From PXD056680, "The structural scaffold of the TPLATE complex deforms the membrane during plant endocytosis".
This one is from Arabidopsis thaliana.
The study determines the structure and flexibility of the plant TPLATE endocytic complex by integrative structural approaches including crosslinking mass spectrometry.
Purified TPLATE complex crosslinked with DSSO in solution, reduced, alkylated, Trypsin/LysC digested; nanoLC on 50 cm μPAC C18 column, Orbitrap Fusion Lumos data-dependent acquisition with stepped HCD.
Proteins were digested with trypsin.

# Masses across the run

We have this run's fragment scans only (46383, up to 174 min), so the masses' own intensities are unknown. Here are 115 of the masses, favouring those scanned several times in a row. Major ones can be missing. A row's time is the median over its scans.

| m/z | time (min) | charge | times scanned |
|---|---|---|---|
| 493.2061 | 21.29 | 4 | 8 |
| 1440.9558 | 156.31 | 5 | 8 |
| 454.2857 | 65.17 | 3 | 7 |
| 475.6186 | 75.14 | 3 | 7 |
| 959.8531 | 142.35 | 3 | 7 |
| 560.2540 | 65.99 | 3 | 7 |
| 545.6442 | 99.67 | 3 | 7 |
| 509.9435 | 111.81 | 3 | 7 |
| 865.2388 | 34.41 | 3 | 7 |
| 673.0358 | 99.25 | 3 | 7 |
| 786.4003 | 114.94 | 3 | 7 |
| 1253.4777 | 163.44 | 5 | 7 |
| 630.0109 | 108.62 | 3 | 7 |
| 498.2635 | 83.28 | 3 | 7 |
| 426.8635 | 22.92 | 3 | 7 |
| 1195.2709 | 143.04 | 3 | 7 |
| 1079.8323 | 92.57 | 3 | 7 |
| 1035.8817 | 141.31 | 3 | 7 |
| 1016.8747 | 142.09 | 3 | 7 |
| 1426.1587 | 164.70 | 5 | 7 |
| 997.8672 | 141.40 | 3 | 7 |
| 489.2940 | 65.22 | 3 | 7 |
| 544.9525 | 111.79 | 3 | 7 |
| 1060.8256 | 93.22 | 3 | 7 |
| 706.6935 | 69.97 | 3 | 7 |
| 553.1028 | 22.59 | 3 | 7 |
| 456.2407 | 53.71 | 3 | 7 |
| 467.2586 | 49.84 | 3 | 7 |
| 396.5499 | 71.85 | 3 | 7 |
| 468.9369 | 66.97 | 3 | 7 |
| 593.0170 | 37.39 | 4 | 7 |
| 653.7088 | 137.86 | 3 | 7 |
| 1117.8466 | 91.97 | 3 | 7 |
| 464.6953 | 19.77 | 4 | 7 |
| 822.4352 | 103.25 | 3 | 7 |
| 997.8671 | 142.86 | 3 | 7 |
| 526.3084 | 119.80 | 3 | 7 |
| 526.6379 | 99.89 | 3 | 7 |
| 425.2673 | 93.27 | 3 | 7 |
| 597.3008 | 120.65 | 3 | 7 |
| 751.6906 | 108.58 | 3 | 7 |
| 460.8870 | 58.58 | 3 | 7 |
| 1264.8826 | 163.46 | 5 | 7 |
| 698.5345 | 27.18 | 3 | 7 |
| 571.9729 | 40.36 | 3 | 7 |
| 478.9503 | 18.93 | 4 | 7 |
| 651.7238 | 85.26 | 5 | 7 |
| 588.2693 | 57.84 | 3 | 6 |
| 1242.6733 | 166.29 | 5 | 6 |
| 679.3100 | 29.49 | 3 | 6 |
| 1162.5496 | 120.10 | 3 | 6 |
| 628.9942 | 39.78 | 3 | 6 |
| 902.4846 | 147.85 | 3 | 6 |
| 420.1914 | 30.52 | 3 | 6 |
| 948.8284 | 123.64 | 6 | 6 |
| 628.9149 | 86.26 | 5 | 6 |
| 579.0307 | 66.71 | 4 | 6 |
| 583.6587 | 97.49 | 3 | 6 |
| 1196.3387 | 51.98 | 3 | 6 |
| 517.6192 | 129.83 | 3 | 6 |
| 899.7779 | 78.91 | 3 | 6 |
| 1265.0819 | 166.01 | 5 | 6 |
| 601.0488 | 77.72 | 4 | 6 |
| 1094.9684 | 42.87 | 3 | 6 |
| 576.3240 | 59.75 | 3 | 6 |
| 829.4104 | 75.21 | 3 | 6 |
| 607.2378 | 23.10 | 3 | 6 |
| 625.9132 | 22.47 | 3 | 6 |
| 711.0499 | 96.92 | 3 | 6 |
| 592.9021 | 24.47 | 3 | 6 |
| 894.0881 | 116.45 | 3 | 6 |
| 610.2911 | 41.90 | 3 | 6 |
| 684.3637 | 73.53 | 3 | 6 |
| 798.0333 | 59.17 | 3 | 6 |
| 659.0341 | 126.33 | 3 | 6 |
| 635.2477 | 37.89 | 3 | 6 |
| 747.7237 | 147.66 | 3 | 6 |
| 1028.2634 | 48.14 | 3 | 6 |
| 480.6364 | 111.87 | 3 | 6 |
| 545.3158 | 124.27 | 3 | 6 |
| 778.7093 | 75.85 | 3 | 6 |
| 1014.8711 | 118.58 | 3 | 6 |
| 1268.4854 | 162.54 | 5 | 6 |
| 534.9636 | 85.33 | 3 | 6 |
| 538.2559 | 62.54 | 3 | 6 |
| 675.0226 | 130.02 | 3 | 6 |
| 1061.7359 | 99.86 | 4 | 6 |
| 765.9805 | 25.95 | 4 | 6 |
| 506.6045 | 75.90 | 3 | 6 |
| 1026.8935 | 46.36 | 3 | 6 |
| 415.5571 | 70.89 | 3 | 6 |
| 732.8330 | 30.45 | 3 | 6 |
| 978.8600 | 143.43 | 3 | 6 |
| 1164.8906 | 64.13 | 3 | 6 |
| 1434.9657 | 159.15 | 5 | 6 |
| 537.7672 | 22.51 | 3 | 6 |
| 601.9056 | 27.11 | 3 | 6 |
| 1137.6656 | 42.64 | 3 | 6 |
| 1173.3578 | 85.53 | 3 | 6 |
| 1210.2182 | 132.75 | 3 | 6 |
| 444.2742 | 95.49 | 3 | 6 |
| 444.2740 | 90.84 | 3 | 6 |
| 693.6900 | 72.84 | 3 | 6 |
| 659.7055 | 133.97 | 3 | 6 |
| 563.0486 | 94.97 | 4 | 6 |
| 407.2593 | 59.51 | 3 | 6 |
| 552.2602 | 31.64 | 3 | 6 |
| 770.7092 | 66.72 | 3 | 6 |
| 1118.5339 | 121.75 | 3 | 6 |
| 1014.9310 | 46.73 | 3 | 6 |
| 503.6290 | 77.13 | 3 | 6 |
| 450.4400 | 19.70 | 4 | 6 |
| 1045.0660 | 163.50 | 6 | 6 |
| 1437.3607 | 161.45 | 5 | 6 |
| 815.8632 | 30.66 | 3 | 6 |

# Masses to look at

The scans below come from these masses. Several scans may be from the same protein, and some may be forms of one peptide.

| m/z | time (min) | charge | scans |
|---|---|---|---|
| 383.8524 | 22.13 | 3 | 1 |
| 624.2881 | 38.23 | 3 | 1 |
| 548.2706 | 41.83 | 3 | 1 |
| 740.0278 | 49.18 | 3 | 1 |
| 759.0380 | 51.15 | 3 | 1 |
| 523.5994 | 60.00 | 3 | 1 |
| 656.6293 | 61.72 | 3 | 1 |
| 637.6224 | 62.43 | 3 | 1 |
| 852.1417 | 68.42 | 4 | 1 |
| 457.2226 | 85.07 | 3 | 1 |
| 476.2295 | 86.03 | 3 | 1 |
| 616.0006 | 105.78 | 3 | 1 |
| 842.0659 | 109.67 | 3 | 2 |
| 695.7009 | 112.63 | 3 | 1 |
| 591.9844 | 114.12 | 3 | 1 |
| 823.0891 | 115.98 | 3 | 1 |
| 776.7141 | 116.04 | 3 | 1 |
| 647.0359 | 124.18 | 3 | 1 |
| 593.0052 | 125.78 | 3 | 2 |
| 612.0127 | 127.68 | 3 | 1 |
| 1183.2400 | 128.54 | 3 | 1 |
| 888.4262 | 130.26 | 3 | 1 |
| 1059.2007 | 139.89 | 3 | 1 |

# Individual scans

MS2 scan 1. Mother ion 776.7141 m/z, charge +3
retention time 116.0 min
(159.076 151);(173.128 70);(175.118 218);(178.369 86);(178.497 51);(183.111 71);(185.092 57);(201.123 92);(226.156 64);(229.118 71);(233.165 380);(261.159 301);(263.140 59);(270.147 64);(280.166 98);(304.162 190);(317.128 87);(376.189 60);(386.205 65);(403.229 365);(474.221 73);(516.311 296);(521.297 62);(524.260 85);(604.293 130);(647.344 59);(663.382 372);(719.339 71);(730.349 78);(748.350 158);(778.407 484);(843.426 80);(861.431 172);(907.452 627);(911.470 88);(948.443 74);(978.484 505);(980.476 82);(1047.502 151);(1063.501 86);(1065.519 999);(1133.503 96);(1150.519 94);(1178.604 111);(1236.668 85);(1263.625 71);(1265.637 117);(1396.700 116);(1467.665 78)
Peak annotations: 175.118 = y1 +R | 304.162 = y2 +E | 403.229 = y3 +V | 516.311 = y4 +I | 663.382 = y5 +F | 778.407 = y6 +D | 907.452 = y7 +E | 978.484 = y8 +A | 1065.519 = y9 +S | 1178.604 = y10 +L | 1265.637 = y11 +S | 261.159 = b2 +LF | 604.293 = b5 +VDE | 748.350 = b7 +SG | 861.431 = b8 +I | 1063.501 = b10 +SD | 1150.519 = b11 +S | 386.205 = y3-17 | 1047.502 = y9-18 | 524.260 = y9-18^2 | 843.426 = b8-18 | 233.165 = a2 | 159.076 = SA internal | 173.128 = IS-28 internal | 183.111 = IS-18 internal | 201.123 = IS internal | 229.118 = VE internal | 376.189 = DFI internal
Peptide matches:
  LFVDESGISDSLSAEDFIVER (prob. 99%)
Protein: (DL)-glycerol-3-phosphatase 1, mitochondrial (GPP1, F4JTE7)

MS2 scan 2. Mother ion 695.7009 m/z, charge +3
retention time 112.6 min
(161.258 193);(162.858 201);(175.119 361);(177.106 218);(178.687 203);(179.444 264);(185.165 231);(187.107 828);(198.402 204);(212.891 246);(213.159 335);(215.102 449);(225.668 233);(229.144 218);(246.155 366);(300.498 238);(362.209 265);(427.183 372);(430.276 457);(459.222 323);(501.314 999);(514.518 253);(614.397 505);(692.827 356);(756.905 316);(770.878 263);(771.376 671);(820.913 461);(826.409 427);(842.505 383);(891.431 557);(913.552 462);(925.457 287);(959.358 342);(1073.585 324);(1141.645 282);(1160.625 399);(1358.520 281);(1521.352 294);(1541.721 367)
Peak annotations: 175.119 = y1 +R | 246.155 = y2 +A | 430.276 = y4 +LA | 501.314 = y5 +A | 614.397 = y6 +L | 842.505 = y8 +DI | 913.552 = y9 +A | 1073.585 = y10 +C[Carbamidomethyl] | 1160.625 = y11 +S | 756.905 = y15^2 | 826.409 = b8
Peptide matches:
  LEAVC[Carbamidomethyl]PGVVSC[Carbamidomethyl]ADILALAAR (prob. 99%)
Protein: Peroxidase 25 (PER25, O80822)

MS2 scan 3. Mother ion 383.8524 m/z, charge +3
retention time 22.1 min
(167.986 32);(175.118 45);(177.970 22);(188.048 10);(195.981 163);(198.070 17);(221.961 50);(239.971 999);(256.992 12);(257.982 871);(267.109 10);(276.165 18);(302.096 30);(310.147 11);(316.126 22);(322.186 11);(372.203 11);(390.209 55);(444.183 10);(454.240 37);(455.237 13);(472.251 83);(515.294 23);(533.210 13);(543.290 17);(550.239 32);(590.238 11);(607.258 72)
Peak annotations: 175.118 = y1 +R | 276.165 = y2 +T | 390.209 = y3 +N | 550.239 = y4 +C[Carbamidomethyl] | 607.258 = y5 +G | 472.251 = b4 | 543.290 = b5 +A | 533.210 = y4-17 | 267.109 = y4-17^2 | 590.238 = y5-17 | 454.240 = b4-18 | 515.294 = a5
Peptide matches:
  RLDSAGC[Carbamidomethyl]NTR (prob. 90%)
Protein: Aspartyl protease family protein 2 (APF2, Q9LNJ3)

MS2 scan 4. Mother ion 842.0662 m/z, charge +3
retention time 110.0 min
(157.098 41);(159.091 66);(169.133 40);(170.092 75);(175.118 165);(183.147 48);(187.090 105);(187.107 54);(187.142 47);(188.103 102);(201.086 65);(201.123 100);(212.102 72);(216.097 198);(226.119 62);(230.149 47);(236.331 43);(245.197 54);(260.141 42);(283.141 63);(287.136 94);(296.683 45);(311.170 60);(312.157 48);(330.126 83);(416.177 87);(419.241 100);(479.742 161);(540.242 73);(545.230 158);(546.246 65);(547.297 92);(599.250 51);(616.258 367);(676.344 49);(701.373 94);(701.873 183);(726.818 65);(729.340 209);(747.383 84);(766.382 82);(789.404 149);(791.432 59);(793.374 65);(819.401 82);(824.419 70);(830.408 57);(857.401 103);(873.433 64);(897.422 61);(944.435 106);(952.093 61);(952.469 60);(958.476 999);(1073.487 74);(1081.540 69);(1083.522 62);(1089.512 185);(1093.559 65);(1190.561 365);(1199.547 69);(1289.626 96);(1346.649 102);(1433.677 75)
Peak annotations: 175.118 = y1 +R | 419.241 = y3 +PF | 547.297 = y4 +Q | 676.344 = y5 +E | 747.383 = y6 +A | 958.476 = y8 +PN | 479.742 = y8^2 | 1089.512 = y9 +M | 1190.561 = y10 +T | 1289.626 = y11 +V | 1346.649 = y12 +G | 1433.677 = y13 +S | 216.097 = b2 +[Carbamidomethyl]-SA | 287.136 = b3 +A | 416.177 = b4 +E | 545.230 = b5 +E | 616.258 = b6 +A | 729.340 = b7 +L | 857.401 = b8 +Q | 944.435 = b9 +S | 1073.487 = b10-18 | 188.103 = a2 | 157.098 = GV internal | 201.086 = AE internal | 201.123 = VT internal | 212.102 = PN internal | 226.119 = QP internal | 283.141 = PNA internal | 540.242 = PNAEQ internal
Peptide matches:
  [Carbamidomethyl]-SAAEEALQSFSGVTMPNAEQPFR (prob. 70%)
Protein: Polyadenylate-binding protein RBP47A (RBP47A, F4I3B3), if the peptide is right

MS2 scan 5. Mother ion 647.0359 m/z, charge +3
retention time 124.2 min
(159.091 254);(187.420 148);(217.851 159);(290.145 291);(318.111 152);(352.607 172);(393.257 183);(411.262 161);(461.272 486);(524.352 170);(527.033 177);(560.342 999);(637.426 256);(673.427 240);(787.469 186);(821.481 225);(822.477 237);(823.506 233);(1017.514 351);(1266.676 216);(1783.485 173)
Peak annotations: 461.272 = y4 | 560.342 = y5 +V | 673.427 = y6 +I | 787.469 = y7 +N | 1017.514 = y9 +DD | 411.262 = b4 | 524.352 = b5 +I | 637.426 = b6 +L | 823.506 = b7 +W | 1266.676 = b11 | 393.257 = b4-18 | 159.091 = W immonium
Peptide matches:
  IPISILWVDDNIVSQVK (prob. 99%)
Protein: Large ribosomal subunit protein uL3m (RPL3B, Q9LRN8)

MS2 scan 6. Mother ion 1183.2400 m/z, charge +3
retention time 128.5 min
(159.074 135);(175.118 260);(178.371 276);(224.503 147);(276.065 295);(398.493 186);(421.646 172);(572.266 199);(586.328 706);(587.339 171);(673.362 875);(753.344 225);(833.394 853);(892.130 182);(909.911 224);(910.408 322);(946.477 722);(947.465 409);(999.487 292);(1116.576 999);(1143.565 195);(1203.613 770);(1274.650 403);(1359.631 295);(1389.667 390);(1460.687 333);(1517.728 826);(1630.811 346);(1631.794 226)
Peak annotations: 175.118 = y1 +R | 586.328 = y5 | 673.362 = y6 +S | 833.394 = y7 +C[Carbamidomethyl] | 946.477 = y8 +L | 1116.576 = y10 +GL | 1203.613 = y11 +S | 1274.650 = y12 +A | 1389.667 = y13 +D | 1517.728 = y15 +GA | 1630.811 = y16 +I | 999.487 = b9 | 1359.631 = b12 +C[Carbamidomethyl]TV | 276.065 = C[Carbamidomethyl]D internal
Peptide matches:
  FVPNQEGNIC[Carbamidomethyl]TVC[Carbamidomethyl]DLAVIGADASGLLC[Carbamidomethyl]SPSQVR (prob. 90%)
Protein: Coatomer subunit alpha-1 (At1g62020, Q94A40)

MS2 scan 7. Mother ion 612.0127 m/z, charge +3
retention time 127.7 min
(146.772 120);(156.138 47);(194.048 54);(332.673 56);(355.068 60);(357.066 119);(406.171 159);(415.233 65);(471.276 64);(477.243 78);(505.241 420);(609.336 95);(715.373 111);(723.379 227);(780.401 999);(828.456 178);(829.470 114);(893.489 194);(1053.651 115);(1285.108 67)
Peak annotations: 609.336 = y5 | 723.379 = y7 +GG | 780.401 = y8 +G | 893.489 = y9 +L | 406.171 = b3 +[Carbamidomethyl]-SFN | 505.241 = b4 +V | 715.373 = b6 +PL | 828.456 = b7 +L | 477.243 = a4
Peptide matches:
  [Carbamidomethyl]-SFNVPLLLLGGGGYTIR (prob. 70%)
Protein: Histone deacetylase 19 (HDA19, O22446), if the peptide is right

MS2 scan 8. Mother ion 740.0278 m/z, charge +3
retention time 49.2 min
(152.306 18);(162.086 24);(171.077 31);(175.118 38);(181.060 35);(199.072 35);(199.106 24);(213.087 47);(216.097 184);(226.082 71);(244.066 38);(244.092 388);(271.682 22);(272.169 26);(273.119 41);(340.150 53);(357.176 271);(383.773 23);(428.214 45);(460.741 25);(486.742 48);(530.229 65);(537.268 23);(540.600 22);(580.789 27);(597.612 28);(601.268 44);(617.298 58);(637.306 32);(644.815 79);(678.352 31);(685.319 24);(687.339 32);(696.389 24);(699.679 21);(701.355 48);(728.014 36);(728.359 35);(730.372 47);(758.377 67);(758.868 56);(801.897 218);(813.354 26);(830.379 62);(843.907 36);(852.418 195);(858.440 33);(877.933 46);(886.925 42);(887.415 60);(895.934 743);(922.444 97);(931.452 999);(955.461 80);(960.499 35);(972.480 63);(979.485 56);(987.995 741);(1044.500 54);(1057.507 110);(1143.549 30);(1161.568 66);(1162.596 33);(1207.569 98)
Peak annotations: 175.118 = y1 +R | 272.169 = y2 +P | 972.480 = y9 | 486.742 = y9^2 | 537.268 = y10^2 +T | 580.789 = y11^2 +S | 644.815 = y12^2 +Q | 701.355 = y13^2 +L | 758.377 = y14^2 +N | 801.897 = y15^2 +S | 852.418 = y16^2 +T | 895.934 = y17^2 +S | 931.452 = y18^2 +A | 987.995 = y19^2 +L | 244.092 = b2 +NE | 357.176 = b3 +L | 428.214 = b4 +A | 955.461 = y9-17 | 1143.549 = y11-17 | 843.907 = y16-17^2 | 886.925 = y17-18^2 | 887.415 = y17-17^2 | 922.444 = y18-18^2 | 979.485 = y19-17^2 | 226.082 = b2-18 | 340.150 = b3-17 | 685.319 = b7-18 | 216.097 = a2 | 199.106 = TP internal
Peptide matches:
  NELASTSNLQSTPGSSSERPR (prob. 99%)
Protein: BZIP domain-containing protein (At1g06070, A0A178WMD0)

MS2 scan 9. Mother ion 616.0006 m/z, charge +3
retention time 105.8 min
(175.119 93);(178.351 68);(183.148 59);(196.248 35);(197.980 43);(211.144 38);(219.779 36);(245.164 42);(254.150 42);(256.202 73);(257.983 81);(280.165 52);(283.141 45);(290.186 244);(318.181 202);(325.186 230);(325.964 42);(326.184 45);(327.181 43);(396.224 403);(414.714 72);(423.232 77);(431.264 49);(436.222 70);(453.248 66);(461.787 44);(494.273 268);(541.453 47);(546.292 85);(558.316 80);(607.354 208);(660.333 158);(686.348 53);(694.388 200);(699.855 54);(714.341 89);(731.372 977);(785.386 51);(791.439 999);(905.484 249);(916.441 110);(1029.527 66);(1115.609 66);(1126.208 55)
Peak annotations: 175.119 = y1 +R | 423.232 = y3 +TF | 494.273 = y4 +A | 607.354 = y5 +I | 694.388 = y6 +S | 791.439 = y7 +P | 396.224 = y7^2 | 905.484 = y8 +N | 453.248 = y8^2 | 1115.609 = y10 +PL | 558.316 = y10^2 | 318.181 = b2 +[Carbamidomethyl]-LF | 431.264 = b3 +I | 546.292 = b4 +D | 660.333 = b5 +N | 731.372 = b6 +A | 699.855 = y13-17^2 | 714.341 = b6-17 | 290.186 = a2 | 183.148 = PL-28 internal | 211.144 = PL internal | 283.141 = NAP internal | 325.186 = PLN internal
Peptide matches:
  [Carbamidomethyl]-LFIDNAPLNPSIATFR (prob. 70%)
Protein: Pentatricopeptide repeat-containing protein At3g49240, mitochondrial (EMB1796, Q9M3A8), if the peptide is right

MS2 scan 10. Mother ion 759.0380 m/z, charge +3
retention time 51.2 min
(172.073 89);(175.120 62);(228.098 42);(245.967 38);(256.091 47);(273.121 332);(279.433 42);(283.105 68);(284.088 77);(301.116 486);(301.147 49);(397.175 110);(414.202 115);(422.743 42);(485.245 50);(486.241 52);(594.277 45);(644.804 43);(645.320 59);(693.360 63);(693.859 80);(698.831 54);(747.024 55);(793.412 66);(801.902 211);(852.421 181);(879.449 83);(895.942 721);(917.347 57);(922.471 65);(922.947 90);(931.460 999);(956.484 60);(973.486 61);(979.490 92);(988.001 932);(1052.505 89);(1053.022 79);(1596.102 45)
Peak annotations: 175.120 = y1 +R | 801.902 = y15^2 | 852.421 = y16^2 +T | 895.942 = y17^2 +S | 931.460 = y18^2 +A | 988.001 = y19^2 +L | 172.073 = b1 +[Carbamidomethyl]-N | 301.116 = b2 +E | 414.202 = b3 +L | 485.245 = b4 +A | 922.947 = y18-17^2 | 979.490 = y19-17^2 | 283.105 = b2-18 | 284.088 = b2-17 | 397.175 = b3-17 | 273.121 = a2
Peptide matches:
  [Carbamidomethyl]-NELASTSNLQSTPGSSSERPR (prob. 20%)
  NE[Carbamidomethyl]LASTSNLQSTPGSSSERPR (prob. 15%)
Positional isomers that this scan does not fully resolve.
Protein: BZIP domain-containing protein (At1g06070, A0A178WMD0), if the peptide is right

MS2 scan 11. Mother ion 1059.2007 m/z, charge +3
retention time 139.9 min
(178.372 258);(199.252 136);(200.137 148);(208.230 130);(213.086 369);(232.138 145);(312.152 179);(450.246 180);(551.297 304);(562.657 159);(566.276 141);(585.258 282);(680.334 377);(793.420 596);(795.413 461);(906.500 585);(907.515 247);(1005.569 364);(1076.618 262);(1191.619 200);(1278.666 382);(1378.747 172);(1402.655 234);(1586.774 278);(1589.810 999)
Peak annotations: 232.138 = y2 +GR | 450.246 = y4 +FA | 551.297 = y5 +T | 680.334 = y6 +E | 793.420 = y7 +L | 906.500 = y8 +L | 1005.569 = y9 +V | 1076.618 = y10 +A | 1191.619 = y11 +D | 1278.666 = y12 +S | 1589.810 = y15 +PDV | 795.413 = y15^2 | 1402.655 = b14 | 1586.774 = b16 +LA | 213.086 = PD internal | 312.152 = PDV internal
Peptide matches:
  ASENGPDLSIFVGDLAPDVSDAVLLETFAGR (prob. 90%)
Protein: Polyadenylate-binding protein RBP47A (RBP47A, F4I3B3)

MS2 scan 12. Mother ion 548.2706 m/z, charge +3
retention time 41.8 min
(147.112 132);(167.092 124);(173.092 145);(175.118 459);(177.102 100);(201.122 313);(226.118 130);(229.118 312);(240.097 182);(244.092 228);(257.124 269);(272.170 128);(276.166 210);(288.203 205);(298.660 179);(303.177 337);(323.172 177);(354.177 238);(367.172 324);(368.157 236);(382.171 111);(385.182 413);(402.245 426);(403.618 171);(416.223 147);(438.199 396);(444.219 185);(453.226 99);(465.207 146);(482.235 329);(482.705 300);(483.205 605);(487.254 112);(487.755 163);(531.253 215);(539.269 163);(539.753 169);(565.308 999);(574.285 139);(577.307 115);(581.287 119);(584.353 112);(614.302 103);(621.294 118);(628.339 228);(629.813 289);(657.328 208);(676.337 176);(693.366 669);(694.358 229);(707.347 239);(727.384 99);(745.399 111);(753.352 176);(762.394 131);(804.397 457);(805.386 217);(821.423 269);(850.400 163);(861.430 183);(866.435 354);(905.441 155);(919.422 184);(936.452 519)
Peak annotations: 175.118 = y1 +R | 303.177 = y2 +Q | 402.245 = y3 +V | 565.308 = y4 +Y | 693.366 = y5 +Q | 821.423 = y6 +Q | 936.452 = y7 +D | 581.287 = y9^2 +PQ | 629.813 = y10^2 +P | 257.124 = b2 +QQ | 385.182 = b3 +Q | 482.235 = b4 +P | 707.347 = b6 +PQ | 676.337 = y5-17 | 804.397 = y6-17 | 919.422 = y7-17 | 621.294 = y10-17^2 | 240.097 = b2-17 | 367.172 = b3-18 | 368.157 = b3-17 | 465.207 = b4-17 | 226.118 = QP internal | 244.092 = QD internal | 323.172 = QPP internal | 354.177 = QQP internal | 438.199 = PPQD internal
Peptide matches:
  QQQPPQDQQYVQR (prob. 99%)
Protein: DEAD-box ATP-dependent RNA helicase 12 (RH12, Q9M2E0)

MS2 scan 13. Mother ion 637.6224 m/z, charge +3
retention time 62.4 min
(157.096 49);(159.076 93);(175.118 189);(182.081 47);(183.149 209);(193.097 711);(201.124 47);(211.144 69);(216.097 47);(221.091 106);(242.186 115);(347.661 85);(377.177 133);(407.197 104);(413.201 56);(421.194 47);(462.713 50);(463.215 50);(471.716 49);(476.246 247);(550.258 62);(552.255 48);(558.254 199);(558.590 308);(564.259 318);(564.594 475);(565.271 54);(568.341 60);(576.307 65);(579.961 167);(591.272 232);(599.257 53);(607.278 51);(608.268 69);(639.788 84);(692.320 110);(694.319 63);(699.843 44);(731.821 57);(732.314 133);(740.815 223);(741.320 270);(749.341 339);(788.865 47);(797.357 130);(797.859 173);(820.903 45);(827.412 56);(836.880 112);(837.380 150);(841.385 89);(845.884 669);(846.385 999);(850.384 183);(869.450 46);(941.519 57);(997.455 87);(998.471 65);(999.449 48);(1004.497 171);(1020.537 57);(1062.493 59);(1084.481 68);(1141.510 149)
Peak annotations: 175.118 = y1 +R | 377.177 = y3 +SD | 476.246 = y4 +V | 591.272 = y5 +D | 692.320 = y6 +T | 749.341 = y7 +G | 850.384 = y8 +T | 997.455 = y9 +F | 1084.481 = y10 +S | 1141.510 = y11 +G | 639.788 = y12^2 +H | 740.815 = y14^2 +SD | 797.357 = y15^2 +I | 845.884 = y16^2 +P | 564.259 = y16^3 | 221.091 = b2 +GY | 732.314 = y7-17 | 836.880 = y16-18^2 | 193.097 = a2 | 159.076 = TG internal | 183.149 = PI-28 internal | 201.124 = IS internal | 211.144 = PI internal | 413.201 = PISD internal | 550.258 = PISDH internal | 607.278 = PISDHG internal | 564.594 = y16^3 iso1 | 741.320 = y14^2 iso1 | 797.859 = y15^2 iso1 | 837.380 = y16-18^2 iso1 | 846.385 = y16^2 iso1
Peptide matches:
  GYPISDHGSFTGTDVSDR (prob. 99%)
Protein: Flowering time control protein FCA (FCA, O04425)

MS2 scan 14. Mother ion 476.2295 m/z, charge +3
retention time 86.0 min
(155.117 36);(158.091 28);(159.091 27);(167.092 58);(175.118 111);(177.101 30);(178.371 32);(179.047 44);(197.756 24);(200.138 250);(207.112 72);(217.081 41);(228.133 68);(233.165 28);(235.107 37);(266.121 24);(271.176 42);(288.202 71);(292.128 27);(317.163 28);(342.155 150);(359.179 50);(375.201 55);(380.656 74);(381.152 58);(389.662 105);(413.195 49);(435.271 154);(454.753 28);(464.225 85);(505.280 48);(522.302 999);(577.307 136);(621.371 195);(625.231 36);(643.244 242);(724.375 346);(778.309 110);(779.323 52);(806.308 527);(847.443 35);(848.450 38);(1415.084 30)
Peak annotations: 175.118 = y1 +R | 288.202 = y2 +L | 435.271 = y3 +F | 522.302 = y4 +S | 621.371 = y5 +V | 342.155 = b2 +[Carbamidomethyl]-FH | 413.195 = b3 +A | 643.244 = b5 +DD | 806.308 = b6 +Y | 158.091 = y1-17 | 271.176 = y2-17 | 505.280 = y4-17 | 625.231 = b5-18 | 177.101 = a1 | 778.309 = a6 | 207.112 = SF-28 internal | 235.107 = SF internal
Peptide matches:
  [Carbamidomethyl]-FHADDYVSFLR (prob. 40%)
  FH[Carbamidomethyl]ADDYVSFLR (prob. 35%)
Positional isomers that this scan does not fully resolve.
Protein: Histone deacetylase 19 (HDA19, O22446), if the peptide is right

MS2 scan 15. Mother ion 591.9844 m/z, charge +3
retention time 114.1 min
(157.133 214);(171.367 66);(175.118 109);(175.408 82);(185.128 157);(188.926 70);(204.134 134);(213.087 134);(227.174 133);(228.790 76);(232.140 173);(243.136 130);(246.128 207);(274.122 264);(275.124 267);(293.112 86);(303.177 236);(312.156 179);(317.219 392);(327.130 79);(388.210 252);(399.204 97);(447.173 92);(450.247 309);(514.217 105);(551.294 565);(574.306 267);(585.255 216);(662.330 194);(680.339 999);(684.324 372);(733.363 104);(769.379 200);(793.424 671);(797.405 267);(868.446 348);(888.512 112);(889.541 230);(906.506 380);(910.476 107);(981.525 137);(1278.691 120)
Compared with scan 11, this peptide measures about 1401.65 Da lighter. Recurring here: scan 11's y2, y4, y5, y6, y7, y8 and y12. Moved by the same mass: scan 11's b16 to 185.128 (b2 here).
Peak annotations: 175.118 = y1 +R | 232.140 = y2 +G | 303.177 = y3 +A | 450.247 = y4 +F | 551.294 = y5 +T | 680.339 = y6 +E | 793.424 = y7 +L | 906.506 = y8 +L | 1278.691 = y12 | 185.128 = b2 +LA | 769.379 = b8 | 868.446 = b9 +V | 981.525 = b10 +L | 662.330 = y6-18 | 388.210 = y7-18^2 | 157.133 = a2 | 213.087 = PD internal | 227.174 = LL internal | 243.136 = LE internal | 312.156 = PDV internal | 514.217 = PDVSD internal | 585.255 = PDVSDA internal
Peptide matches:
  LAPDVSDAVLLETFAGR (prob. 99%)
Protein: Polyadenylate-binding protein RBP47A (RBP47A, F4I3B3)

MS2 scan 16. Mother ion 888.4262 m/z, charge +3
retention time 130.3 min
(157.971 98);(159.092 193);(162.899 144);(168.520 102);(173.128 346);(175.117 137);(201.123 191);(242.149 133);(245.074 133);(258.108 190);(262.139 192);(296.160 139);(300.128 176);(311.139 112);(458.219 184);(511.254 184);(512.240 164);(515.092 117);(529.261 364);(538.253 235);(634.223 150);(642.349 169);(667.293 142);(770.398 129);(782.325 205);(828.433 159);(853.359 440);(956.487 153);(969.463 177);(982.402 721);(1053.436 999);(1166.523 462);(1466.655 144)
Peak annotations: 262.139 = y2 +DK | 538.253 = y4 +FE | 667.293 = y5 +E | 782.325 = y6 +D | 853.359 = y7 +A | 982.402 = y8 +E | 1053.436 = y9 +A | 1166.523 = y10 +L | 201.123 = b2 +SI | 458.219 = b4 +EQ | 529.261 = b5 +A | 642.349 = b6 +I | 770.398 = b7 +Q | 956.487 = b8 +W | 511.254 = b5-18 | 512.240 = b5-17 | 173.128 = a2 | 242.149 = IQ internal | 258.108 = EQ internal | 300.128 = GNQ internal | 159.092 = W immonium
Peptide matches:
  SIEQAIQWLEGNQLAEADEFEDK (prob. 90%)
Protein: Heat shock 70 kDa protein 1 (HSP70-1, P22953)

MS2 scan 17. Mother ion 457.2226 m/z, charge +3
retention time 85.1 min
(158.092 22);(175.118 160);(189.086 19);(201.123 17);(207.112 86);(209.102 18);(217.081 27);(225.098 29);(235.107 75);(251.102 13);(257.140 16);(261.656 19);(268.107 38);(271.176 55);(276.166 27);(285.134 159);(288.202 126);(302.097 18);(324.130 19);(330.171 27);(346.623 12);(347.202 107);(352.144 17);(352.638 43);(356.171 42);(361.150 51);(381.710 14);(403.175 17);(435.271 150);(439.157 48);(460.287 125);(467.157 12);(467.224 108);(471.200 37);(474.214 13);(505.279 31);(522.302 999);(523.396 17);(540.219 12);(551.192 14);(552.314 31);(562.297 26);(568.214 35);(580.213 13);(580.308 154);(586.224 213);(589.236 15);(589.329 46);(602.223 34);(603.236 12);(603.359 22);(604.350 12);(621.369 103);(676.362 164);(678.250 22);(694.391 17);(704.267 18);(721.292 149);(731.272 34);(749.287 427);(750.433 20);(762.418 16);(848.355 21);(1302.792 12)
Peak annotations: 175.118 = y1 +R | 288.202 = y2 +L | 435.271 = y3 +F | 522.302 = y4 +S | 261.656 = y4^2 | 621.369 = y5 +V | 285.134 = b2 +FH | 356.171 = b3 +A | 471.200 = b4 +D | 586.224 = b5 +D | 749.287 = b6 +Y | 848.355 = b7 +V | 158.092 = y1-17 | 271.176 = y2-17 | 505.279 = y4-17 | 603.359 = y5-18 | 604.350 = y5-17 | 568.214 = b5-18 | 731.272 = b6-18 | 257.140 = a2 | 721.292 = a6 | 207.112 = SF-28 internal | 209.102 = HA internal | 235.107 = SF internal | 302.097 = ADD internal | 324.130 = HAD internal | 439.157 = HADD internal
Peptide matches:
  FHADDYVSFLR (prob. 99%)
Protein: Histone deacetylase 19 (HDA19, O22446)
Likely interfering peptide: HSLEILSELATR/3 at m/z 456.92, with 225.098 = b2 | 276.166 = y2 | 347.202 = y3 | 460.287 = y4 | 467.224 = b4 | 580.308 = b5 | 589.329 = y5 | 676.362 = y6

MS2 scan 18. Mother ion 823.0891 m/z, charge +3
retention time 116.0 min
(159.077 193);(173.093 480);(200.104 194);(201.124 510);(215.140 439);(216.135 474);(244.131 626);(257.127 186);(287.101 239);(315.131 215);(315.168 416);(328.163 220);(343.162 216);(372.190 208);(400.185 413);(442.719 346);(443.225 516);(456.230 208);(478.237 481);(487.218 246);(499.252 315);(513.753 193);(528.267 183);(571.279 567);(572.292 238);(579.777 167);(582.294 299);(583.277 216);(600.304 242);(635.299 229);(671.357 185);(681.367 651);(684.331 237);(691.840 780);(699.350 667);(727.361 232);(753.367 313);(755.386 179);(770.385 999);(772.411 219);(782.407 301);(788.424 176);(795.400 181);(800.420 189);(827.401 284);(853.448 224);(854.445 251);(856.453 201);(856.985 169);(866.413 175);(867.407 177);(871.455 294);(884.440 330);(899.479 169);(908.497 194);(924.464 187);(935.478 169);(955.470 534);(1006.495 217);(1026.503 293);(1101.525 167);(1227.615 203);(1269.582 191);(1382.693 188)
Peak annotations: 215.140 = y2 +VP | 244.131 = b2 +[Carbamidomethyl]-SV | 315.168 = b3 +A | 443.225 = b4 +Q | 571.279 = b5 +Q | 699.350 = b6 +Q | 770.385 = b7 +A | 827.401 = b8 +G | 884.440 = b9 +G | 955.470 = b10 +A | 1026.503 = b11 +A | 1269.582 = b13 +DQ | 1382.693 = b14 +L | 753.367 = b7-17 | 866.413 = b9-18 | 867.407 = b9-17 | 216.135 = a2 | 200.104 = GAA internal | 257.127 = QAG internal | 287.101 = GDN internal | 315.131 = ADQ internal | 328.163 = AQQ internal | 343.162 = DNI internal | 400.185 = LGDN internal
Peptide matches:
  [Carbamidomethyl]-SVAQQQAGGAADQLASLSLGDNIVP (prob. 75%)
Protein: Polyadenylate-binding protein 8 (PAB8, Q9FXA2), if the peptide is right

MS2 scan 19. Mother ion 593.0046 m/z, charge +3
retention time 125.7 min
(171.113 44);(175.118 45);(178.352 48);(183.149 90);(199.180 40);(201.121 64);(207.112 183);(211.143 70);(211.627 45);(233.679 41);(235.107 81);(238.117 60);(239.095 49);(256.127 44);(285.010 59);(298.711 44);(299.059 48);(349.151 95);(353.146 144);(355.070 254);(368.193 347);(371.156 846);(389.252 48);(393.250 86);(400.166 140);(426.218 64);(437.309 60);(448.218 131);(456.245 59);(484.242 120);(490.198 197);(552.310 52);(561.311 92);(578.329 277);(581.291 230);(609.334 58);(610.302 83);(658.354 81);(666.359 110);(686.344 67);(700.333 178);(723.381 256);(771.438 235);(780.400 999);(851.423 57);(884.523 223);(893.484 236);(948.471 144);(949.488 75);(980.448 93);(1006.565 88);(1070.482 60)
Peak annotations: 175.118 = y1 +R | 389.252 = y3 +TI | 552.310 = y4 +Y | 609.334 = y5 +G | 666.359 = y6 +G | 723.381 = y7 +G | 780.400 = y8 +G | 893.484 = y9 +L | 1006.565 = y10 +L | 235.107 = b2 +SF | 349.151 = b3 +N | 448.218 = b4 +V | 658.354 = b6 +PL | 771.438 = b7 +L | 884.523 = b8 +L | 207.112 = a2 | 437.309 = PLLL internal
Peptide matches:
  SFNVPLLLLGGGGYTIR (prob. 99%)
Protein: Histone deacetylase 19 (HDA19, O22446)

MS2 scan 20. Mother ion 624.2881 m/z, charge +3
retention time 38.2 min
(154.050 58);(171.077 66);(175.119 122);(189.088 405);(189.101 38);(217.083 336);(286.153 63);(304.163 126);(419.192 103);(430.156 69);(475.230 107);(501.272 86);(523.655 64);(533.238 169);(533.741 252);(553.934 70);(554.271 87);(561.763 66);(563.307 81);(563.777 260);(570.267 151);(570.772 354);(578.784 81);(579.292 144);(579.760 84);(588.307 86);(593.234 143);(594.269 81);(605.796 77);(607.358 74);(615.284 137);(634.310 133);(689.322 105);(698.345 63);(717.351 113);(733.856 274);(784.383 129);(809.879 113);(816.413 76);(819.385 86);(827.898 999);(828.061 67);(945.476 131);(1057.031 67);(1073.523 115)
Peak annotations: 175.119 = y1 +R | 304.163 = y2 +E | 475.230 = y4 +NG | 588.307 = y5 +I | 717.351 = y6 +E | 816.413 = y7 +V | 945.476 = y8 +E | 1073.523 = y9 +Q | 605.796 = y10^2 +H | 634.310 = y11^2 +G | 698.345 = y12^2 +Q | 733.856 = y13^2 +A | 784.383 = y14^2 +T | 827.898 = y15^2 +S | 217.083 = b2 +SE | 286.153 = y2-18 | 689.322 = y12-18^2 | 819.385 = y15-17^2 | 189.088 = a2
Peptide matches:
  SESTAQGHQEVEINGER (prob. 99%)
Protein: Serine/Threonine-kinase, putative (DUF1639) (At4g20300, Q8L603)

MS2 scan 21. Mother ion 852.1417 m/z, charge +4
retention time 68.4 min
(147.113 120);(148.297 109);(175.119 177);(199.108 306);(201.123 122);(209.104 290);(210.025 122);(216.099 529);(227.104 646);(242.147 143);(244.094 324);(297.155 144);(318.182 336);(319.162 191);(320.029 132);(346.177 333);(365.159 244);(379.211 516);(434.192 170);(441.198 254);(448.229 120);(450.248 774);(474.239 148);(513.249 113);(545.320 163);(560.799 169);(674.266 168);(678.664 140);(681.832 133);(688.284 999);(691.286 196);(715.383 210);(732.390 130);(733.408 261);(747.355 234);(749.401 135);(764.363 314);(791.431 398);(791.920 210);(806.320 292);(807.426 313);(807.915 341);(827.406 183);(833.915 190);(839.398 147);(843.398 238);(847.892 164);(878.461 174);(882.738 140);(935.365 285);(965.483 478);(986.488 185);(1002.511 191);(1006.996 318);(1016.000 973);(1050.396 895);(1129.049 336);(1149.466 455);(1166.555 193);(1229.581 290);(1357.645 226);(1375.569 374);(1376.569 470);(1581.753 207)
Peak annotations: 147.113 = y1 +K | 319.162 = y3 +GD | 434.192 = y4 +D | 691.286 = y6 +QE | 806.320 = y7 +D | 935.365 = y8 +E | 1050.396 = y9 +D | 1149.466 = y10 +V | 1375.569 = y12 +PE | 688.284 = y12^2 | 242.147 = b2 +LQ | 379.211 = b3 +H | 450.248 = b4 +A | 733.408 = b7 +PSV | 965.483 = b17^2 | 1016.000 = b18^2 +T | 1129.049 = b20^2 +PE | 674.266 = y6-17 | 715.383 = b7-18 | 1006.996 = b18-18^2 | 847.892 = p-17^4 | 199.108 = TP internal | 209.104 = HA internal | 216.099 = DQ-28 internal | 227.104 = PE internal | 244.094 = DQ internal | 441.198 = PEVD internal | 1376.569 = y12 iso1
Peptide matches:
  LQHAPSVPFQERPPDTETPEVDEDQEDGDK (prob. 90%)
Protein: Histone deacetylase 19 (HDA19, O22446)

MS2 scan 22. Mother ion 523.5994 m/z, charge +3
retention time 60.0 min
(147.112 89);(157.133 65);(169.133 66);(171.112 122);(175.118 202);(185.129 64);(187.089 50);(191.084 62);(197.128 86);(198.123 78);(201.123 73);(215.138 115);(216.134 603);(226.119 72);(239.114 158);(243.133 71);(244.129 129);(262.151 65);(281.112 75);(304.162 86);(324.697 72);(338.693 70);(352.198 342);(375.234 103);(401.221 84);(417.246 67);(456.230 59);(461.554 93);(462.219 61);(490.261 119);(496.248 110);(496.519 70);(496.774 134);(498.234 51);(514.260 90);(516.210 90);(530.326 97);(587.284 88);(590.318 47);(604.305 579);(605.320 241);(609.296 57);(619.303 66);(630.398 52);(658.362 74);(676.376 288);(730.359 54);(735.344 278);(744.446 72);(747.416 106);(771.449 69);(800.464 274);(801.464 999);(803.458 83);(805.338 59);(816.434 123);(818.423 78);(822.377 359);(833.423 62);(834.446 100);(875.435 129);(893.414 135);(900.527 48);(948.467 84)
Peak annotations: 175.118 = y1 +R | 262.151 = y2 +S | 375.234 = y3 +I | 490.261 = y4 +D | 604.305 = y5 +N | 735.344 = y6 +M | 822.377 = y7 +S | 893.414 = y8 +A | 609.296 = y12^2 | 239.114 = b2 +TH | 352.198 = b3 +I | 676.376 = b7 | 338.693 = b7^2 | 747.416 = b8 +A | 834.446 = b9 +S | 658.362 = b7-18 | 816.434 = b9-18
Peptide matches:
  THIPVGAASMNDISR (prob. 99%)
Protein: Flowering time control protein FCA (FCA, O04425)

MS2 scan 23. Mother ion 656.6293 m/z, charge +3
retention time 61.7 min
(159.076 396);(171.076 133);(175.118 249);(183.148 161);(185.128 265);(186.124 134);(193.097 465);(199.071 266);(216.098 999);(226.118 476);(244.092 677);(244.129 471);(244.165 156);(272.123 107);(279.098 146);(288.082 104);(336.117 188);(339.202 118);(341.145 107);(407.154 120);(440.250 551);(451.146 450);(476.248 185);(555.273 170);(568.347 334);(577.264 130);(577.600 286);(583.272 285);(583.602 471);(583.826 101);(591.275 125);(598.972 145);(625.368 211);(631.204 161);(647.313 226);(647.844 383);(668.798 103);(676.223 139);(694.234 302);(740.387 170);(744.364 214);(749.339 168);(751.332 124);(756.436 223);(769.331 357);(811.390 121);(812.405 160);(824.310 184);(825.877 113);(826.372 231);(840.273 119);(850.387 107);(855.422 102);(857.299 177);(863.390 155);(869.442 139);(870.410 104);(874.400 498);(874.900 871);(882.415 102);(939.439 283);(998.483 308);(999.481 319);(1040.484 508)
Peak annotations: 175.118 = y1 +R | 476.248 = y4 +VSD | 591.275 = y5 +D | 749.339 = y7 +GT | 850.387 = y8 +T | 769.331 = y14^2 | 825.877 = y15^2 +I | 874.400 = y16^2 +P | 583.272 = y16^3 | 193.097 = a2 | 583.602 = y16^3 iso1 | 874.900 = y16^2 iso1
Peptide matches:
  GYPISDH[Carbamidomethyl]GSFTGTDVSDR (prob. 30%)
Protein: Flowering time control protein FCA (FCA, O04425), if the peptide is right

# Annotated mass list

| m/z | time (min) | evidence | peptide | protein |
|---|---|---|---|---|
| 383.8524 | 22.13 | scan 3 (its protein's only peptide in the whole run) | RLDSAGC[Carbamidomethyl]NTR | APF2 (rests on one peptide) |
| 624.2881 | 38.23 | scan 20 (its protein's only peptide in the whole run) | SESTAQGHQEVEINGER | Serine/Threonine-kinase, putative (DUF1639) (Q8L603) (rests on one peptide) |
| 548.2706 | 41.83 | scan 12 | QQQPPQDQQYVQR | RH12 |
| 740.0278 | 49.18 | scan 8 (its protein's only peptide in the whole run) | NELASTSNLQSTPGSSSERPR | BZIP domain-containing protein (A0A178WMD0) (rests on one peptide) |
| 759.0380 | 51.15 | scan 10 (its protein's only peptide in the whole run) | [Carbamidomethyl]-NELASTSNLQSTPGSSSERPR (only a guess) | BZIP domain-containing protein (A0A178WMD0), if the peptide is right (rests on one peptide) |
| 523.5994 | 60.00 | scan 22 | THIPVGAASMNDISR | FCA |
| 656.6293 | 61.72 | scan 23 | GYPISDH[Carbamidomethyl]GSFTGTDVSDR (only a guess) | FCA, if the peptide is right |
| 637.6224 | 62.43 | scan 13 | GYPISDHGSFTGTDVSDR | FCA |
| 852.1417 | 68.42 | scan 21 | LQHAPSVPFQERPPDTETPEVDEDQEDGDK | HDA19 |
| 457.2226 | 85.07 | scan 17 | FHADDYVSFLR | HDA19 |
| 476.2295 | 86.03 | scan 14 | [Carbamidomethyl]-FHADDYVSFLR (only a guess) | HDA19, if the peptide is right |
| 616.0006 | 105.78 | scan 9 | [Carbamidomethyl]-LFIDNAPLNPSIATFR (uncertain) | EMB1796, if the peptide is right |
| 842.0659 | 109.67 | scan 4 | [Carbamidomethyl]-SAAEEALQSFSGVTMPNAEQPFR (uncertain) | RBP47A, if the peptide is right |
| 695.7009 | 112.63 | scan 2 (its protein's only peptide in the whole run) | LEAVC[Carbamidomethyl]PGVVSC[Carbamidomethyl]ADILALAAR | PER25 (rests on one peptide) |
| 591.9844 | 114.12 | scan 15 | LAPDVSDAVLLETFAGR | RBP47A |
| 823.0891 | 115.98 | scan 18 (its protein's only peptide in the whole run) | [Carbamidomethyl]-SVAQQQAGGAADQLASLSLGDNIVP (uncertain) | PAB8, if the peptide is right (rests on one peptide) |
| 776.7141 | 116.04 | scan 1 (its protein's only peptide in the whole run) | LFVDESGISDSLSAEDFIVER | GPP1 (rests on one peptide) |
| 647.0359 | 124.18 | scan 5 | IPISILWVDDNIVSQVK | RPL3B |
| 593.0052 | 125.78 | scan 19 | SFNVPLLLLGGGGYTIR | HDA19 |
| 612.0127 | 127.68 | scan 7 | [Carbamidomethyl]-SFNVPLLLLGGGGYTIR (uncertain) | HDA19, if the peptide is right |
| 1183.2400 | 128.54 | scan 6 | FVPNQEGNIC[Carbamidomethyl]TVC[Carbamidomethyl]DLAVIGADASGLLC[Carbamidomethyl]SPSQVR | At1g62020 |
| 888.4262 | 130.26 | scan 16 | SIEQAIQWLEGNQLAEADEFEDK | HSP70-1 |
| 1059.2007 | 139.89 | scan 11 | ASENGPDLSIFVGDLAPDVSDAVLLETFAGR | RBP47A |

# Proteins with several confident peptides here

- Scans 11 and 15: 2 peptides of Polyadenylate-binding protein RBP47A (RBP47A, F4I3B3). These scans cover residues 206-236 of its 445 residues. Scan 4 may belong here too.
- Scans 13 and 22: 2 peptides of Flowering time control protein FCA (FCA, O04425). These scans cover residues 99-116 and 716-730 of its 747 residues. Scan 23 may belong here too.
- Scans 17, 19 and 21: 3 peptides of Histone deacetylase 19 (HDA19, O22446). These scans cover residues 75-85, 298-314 and 381-410 of its 501 residues. Scans 7 and 14 may belong here too.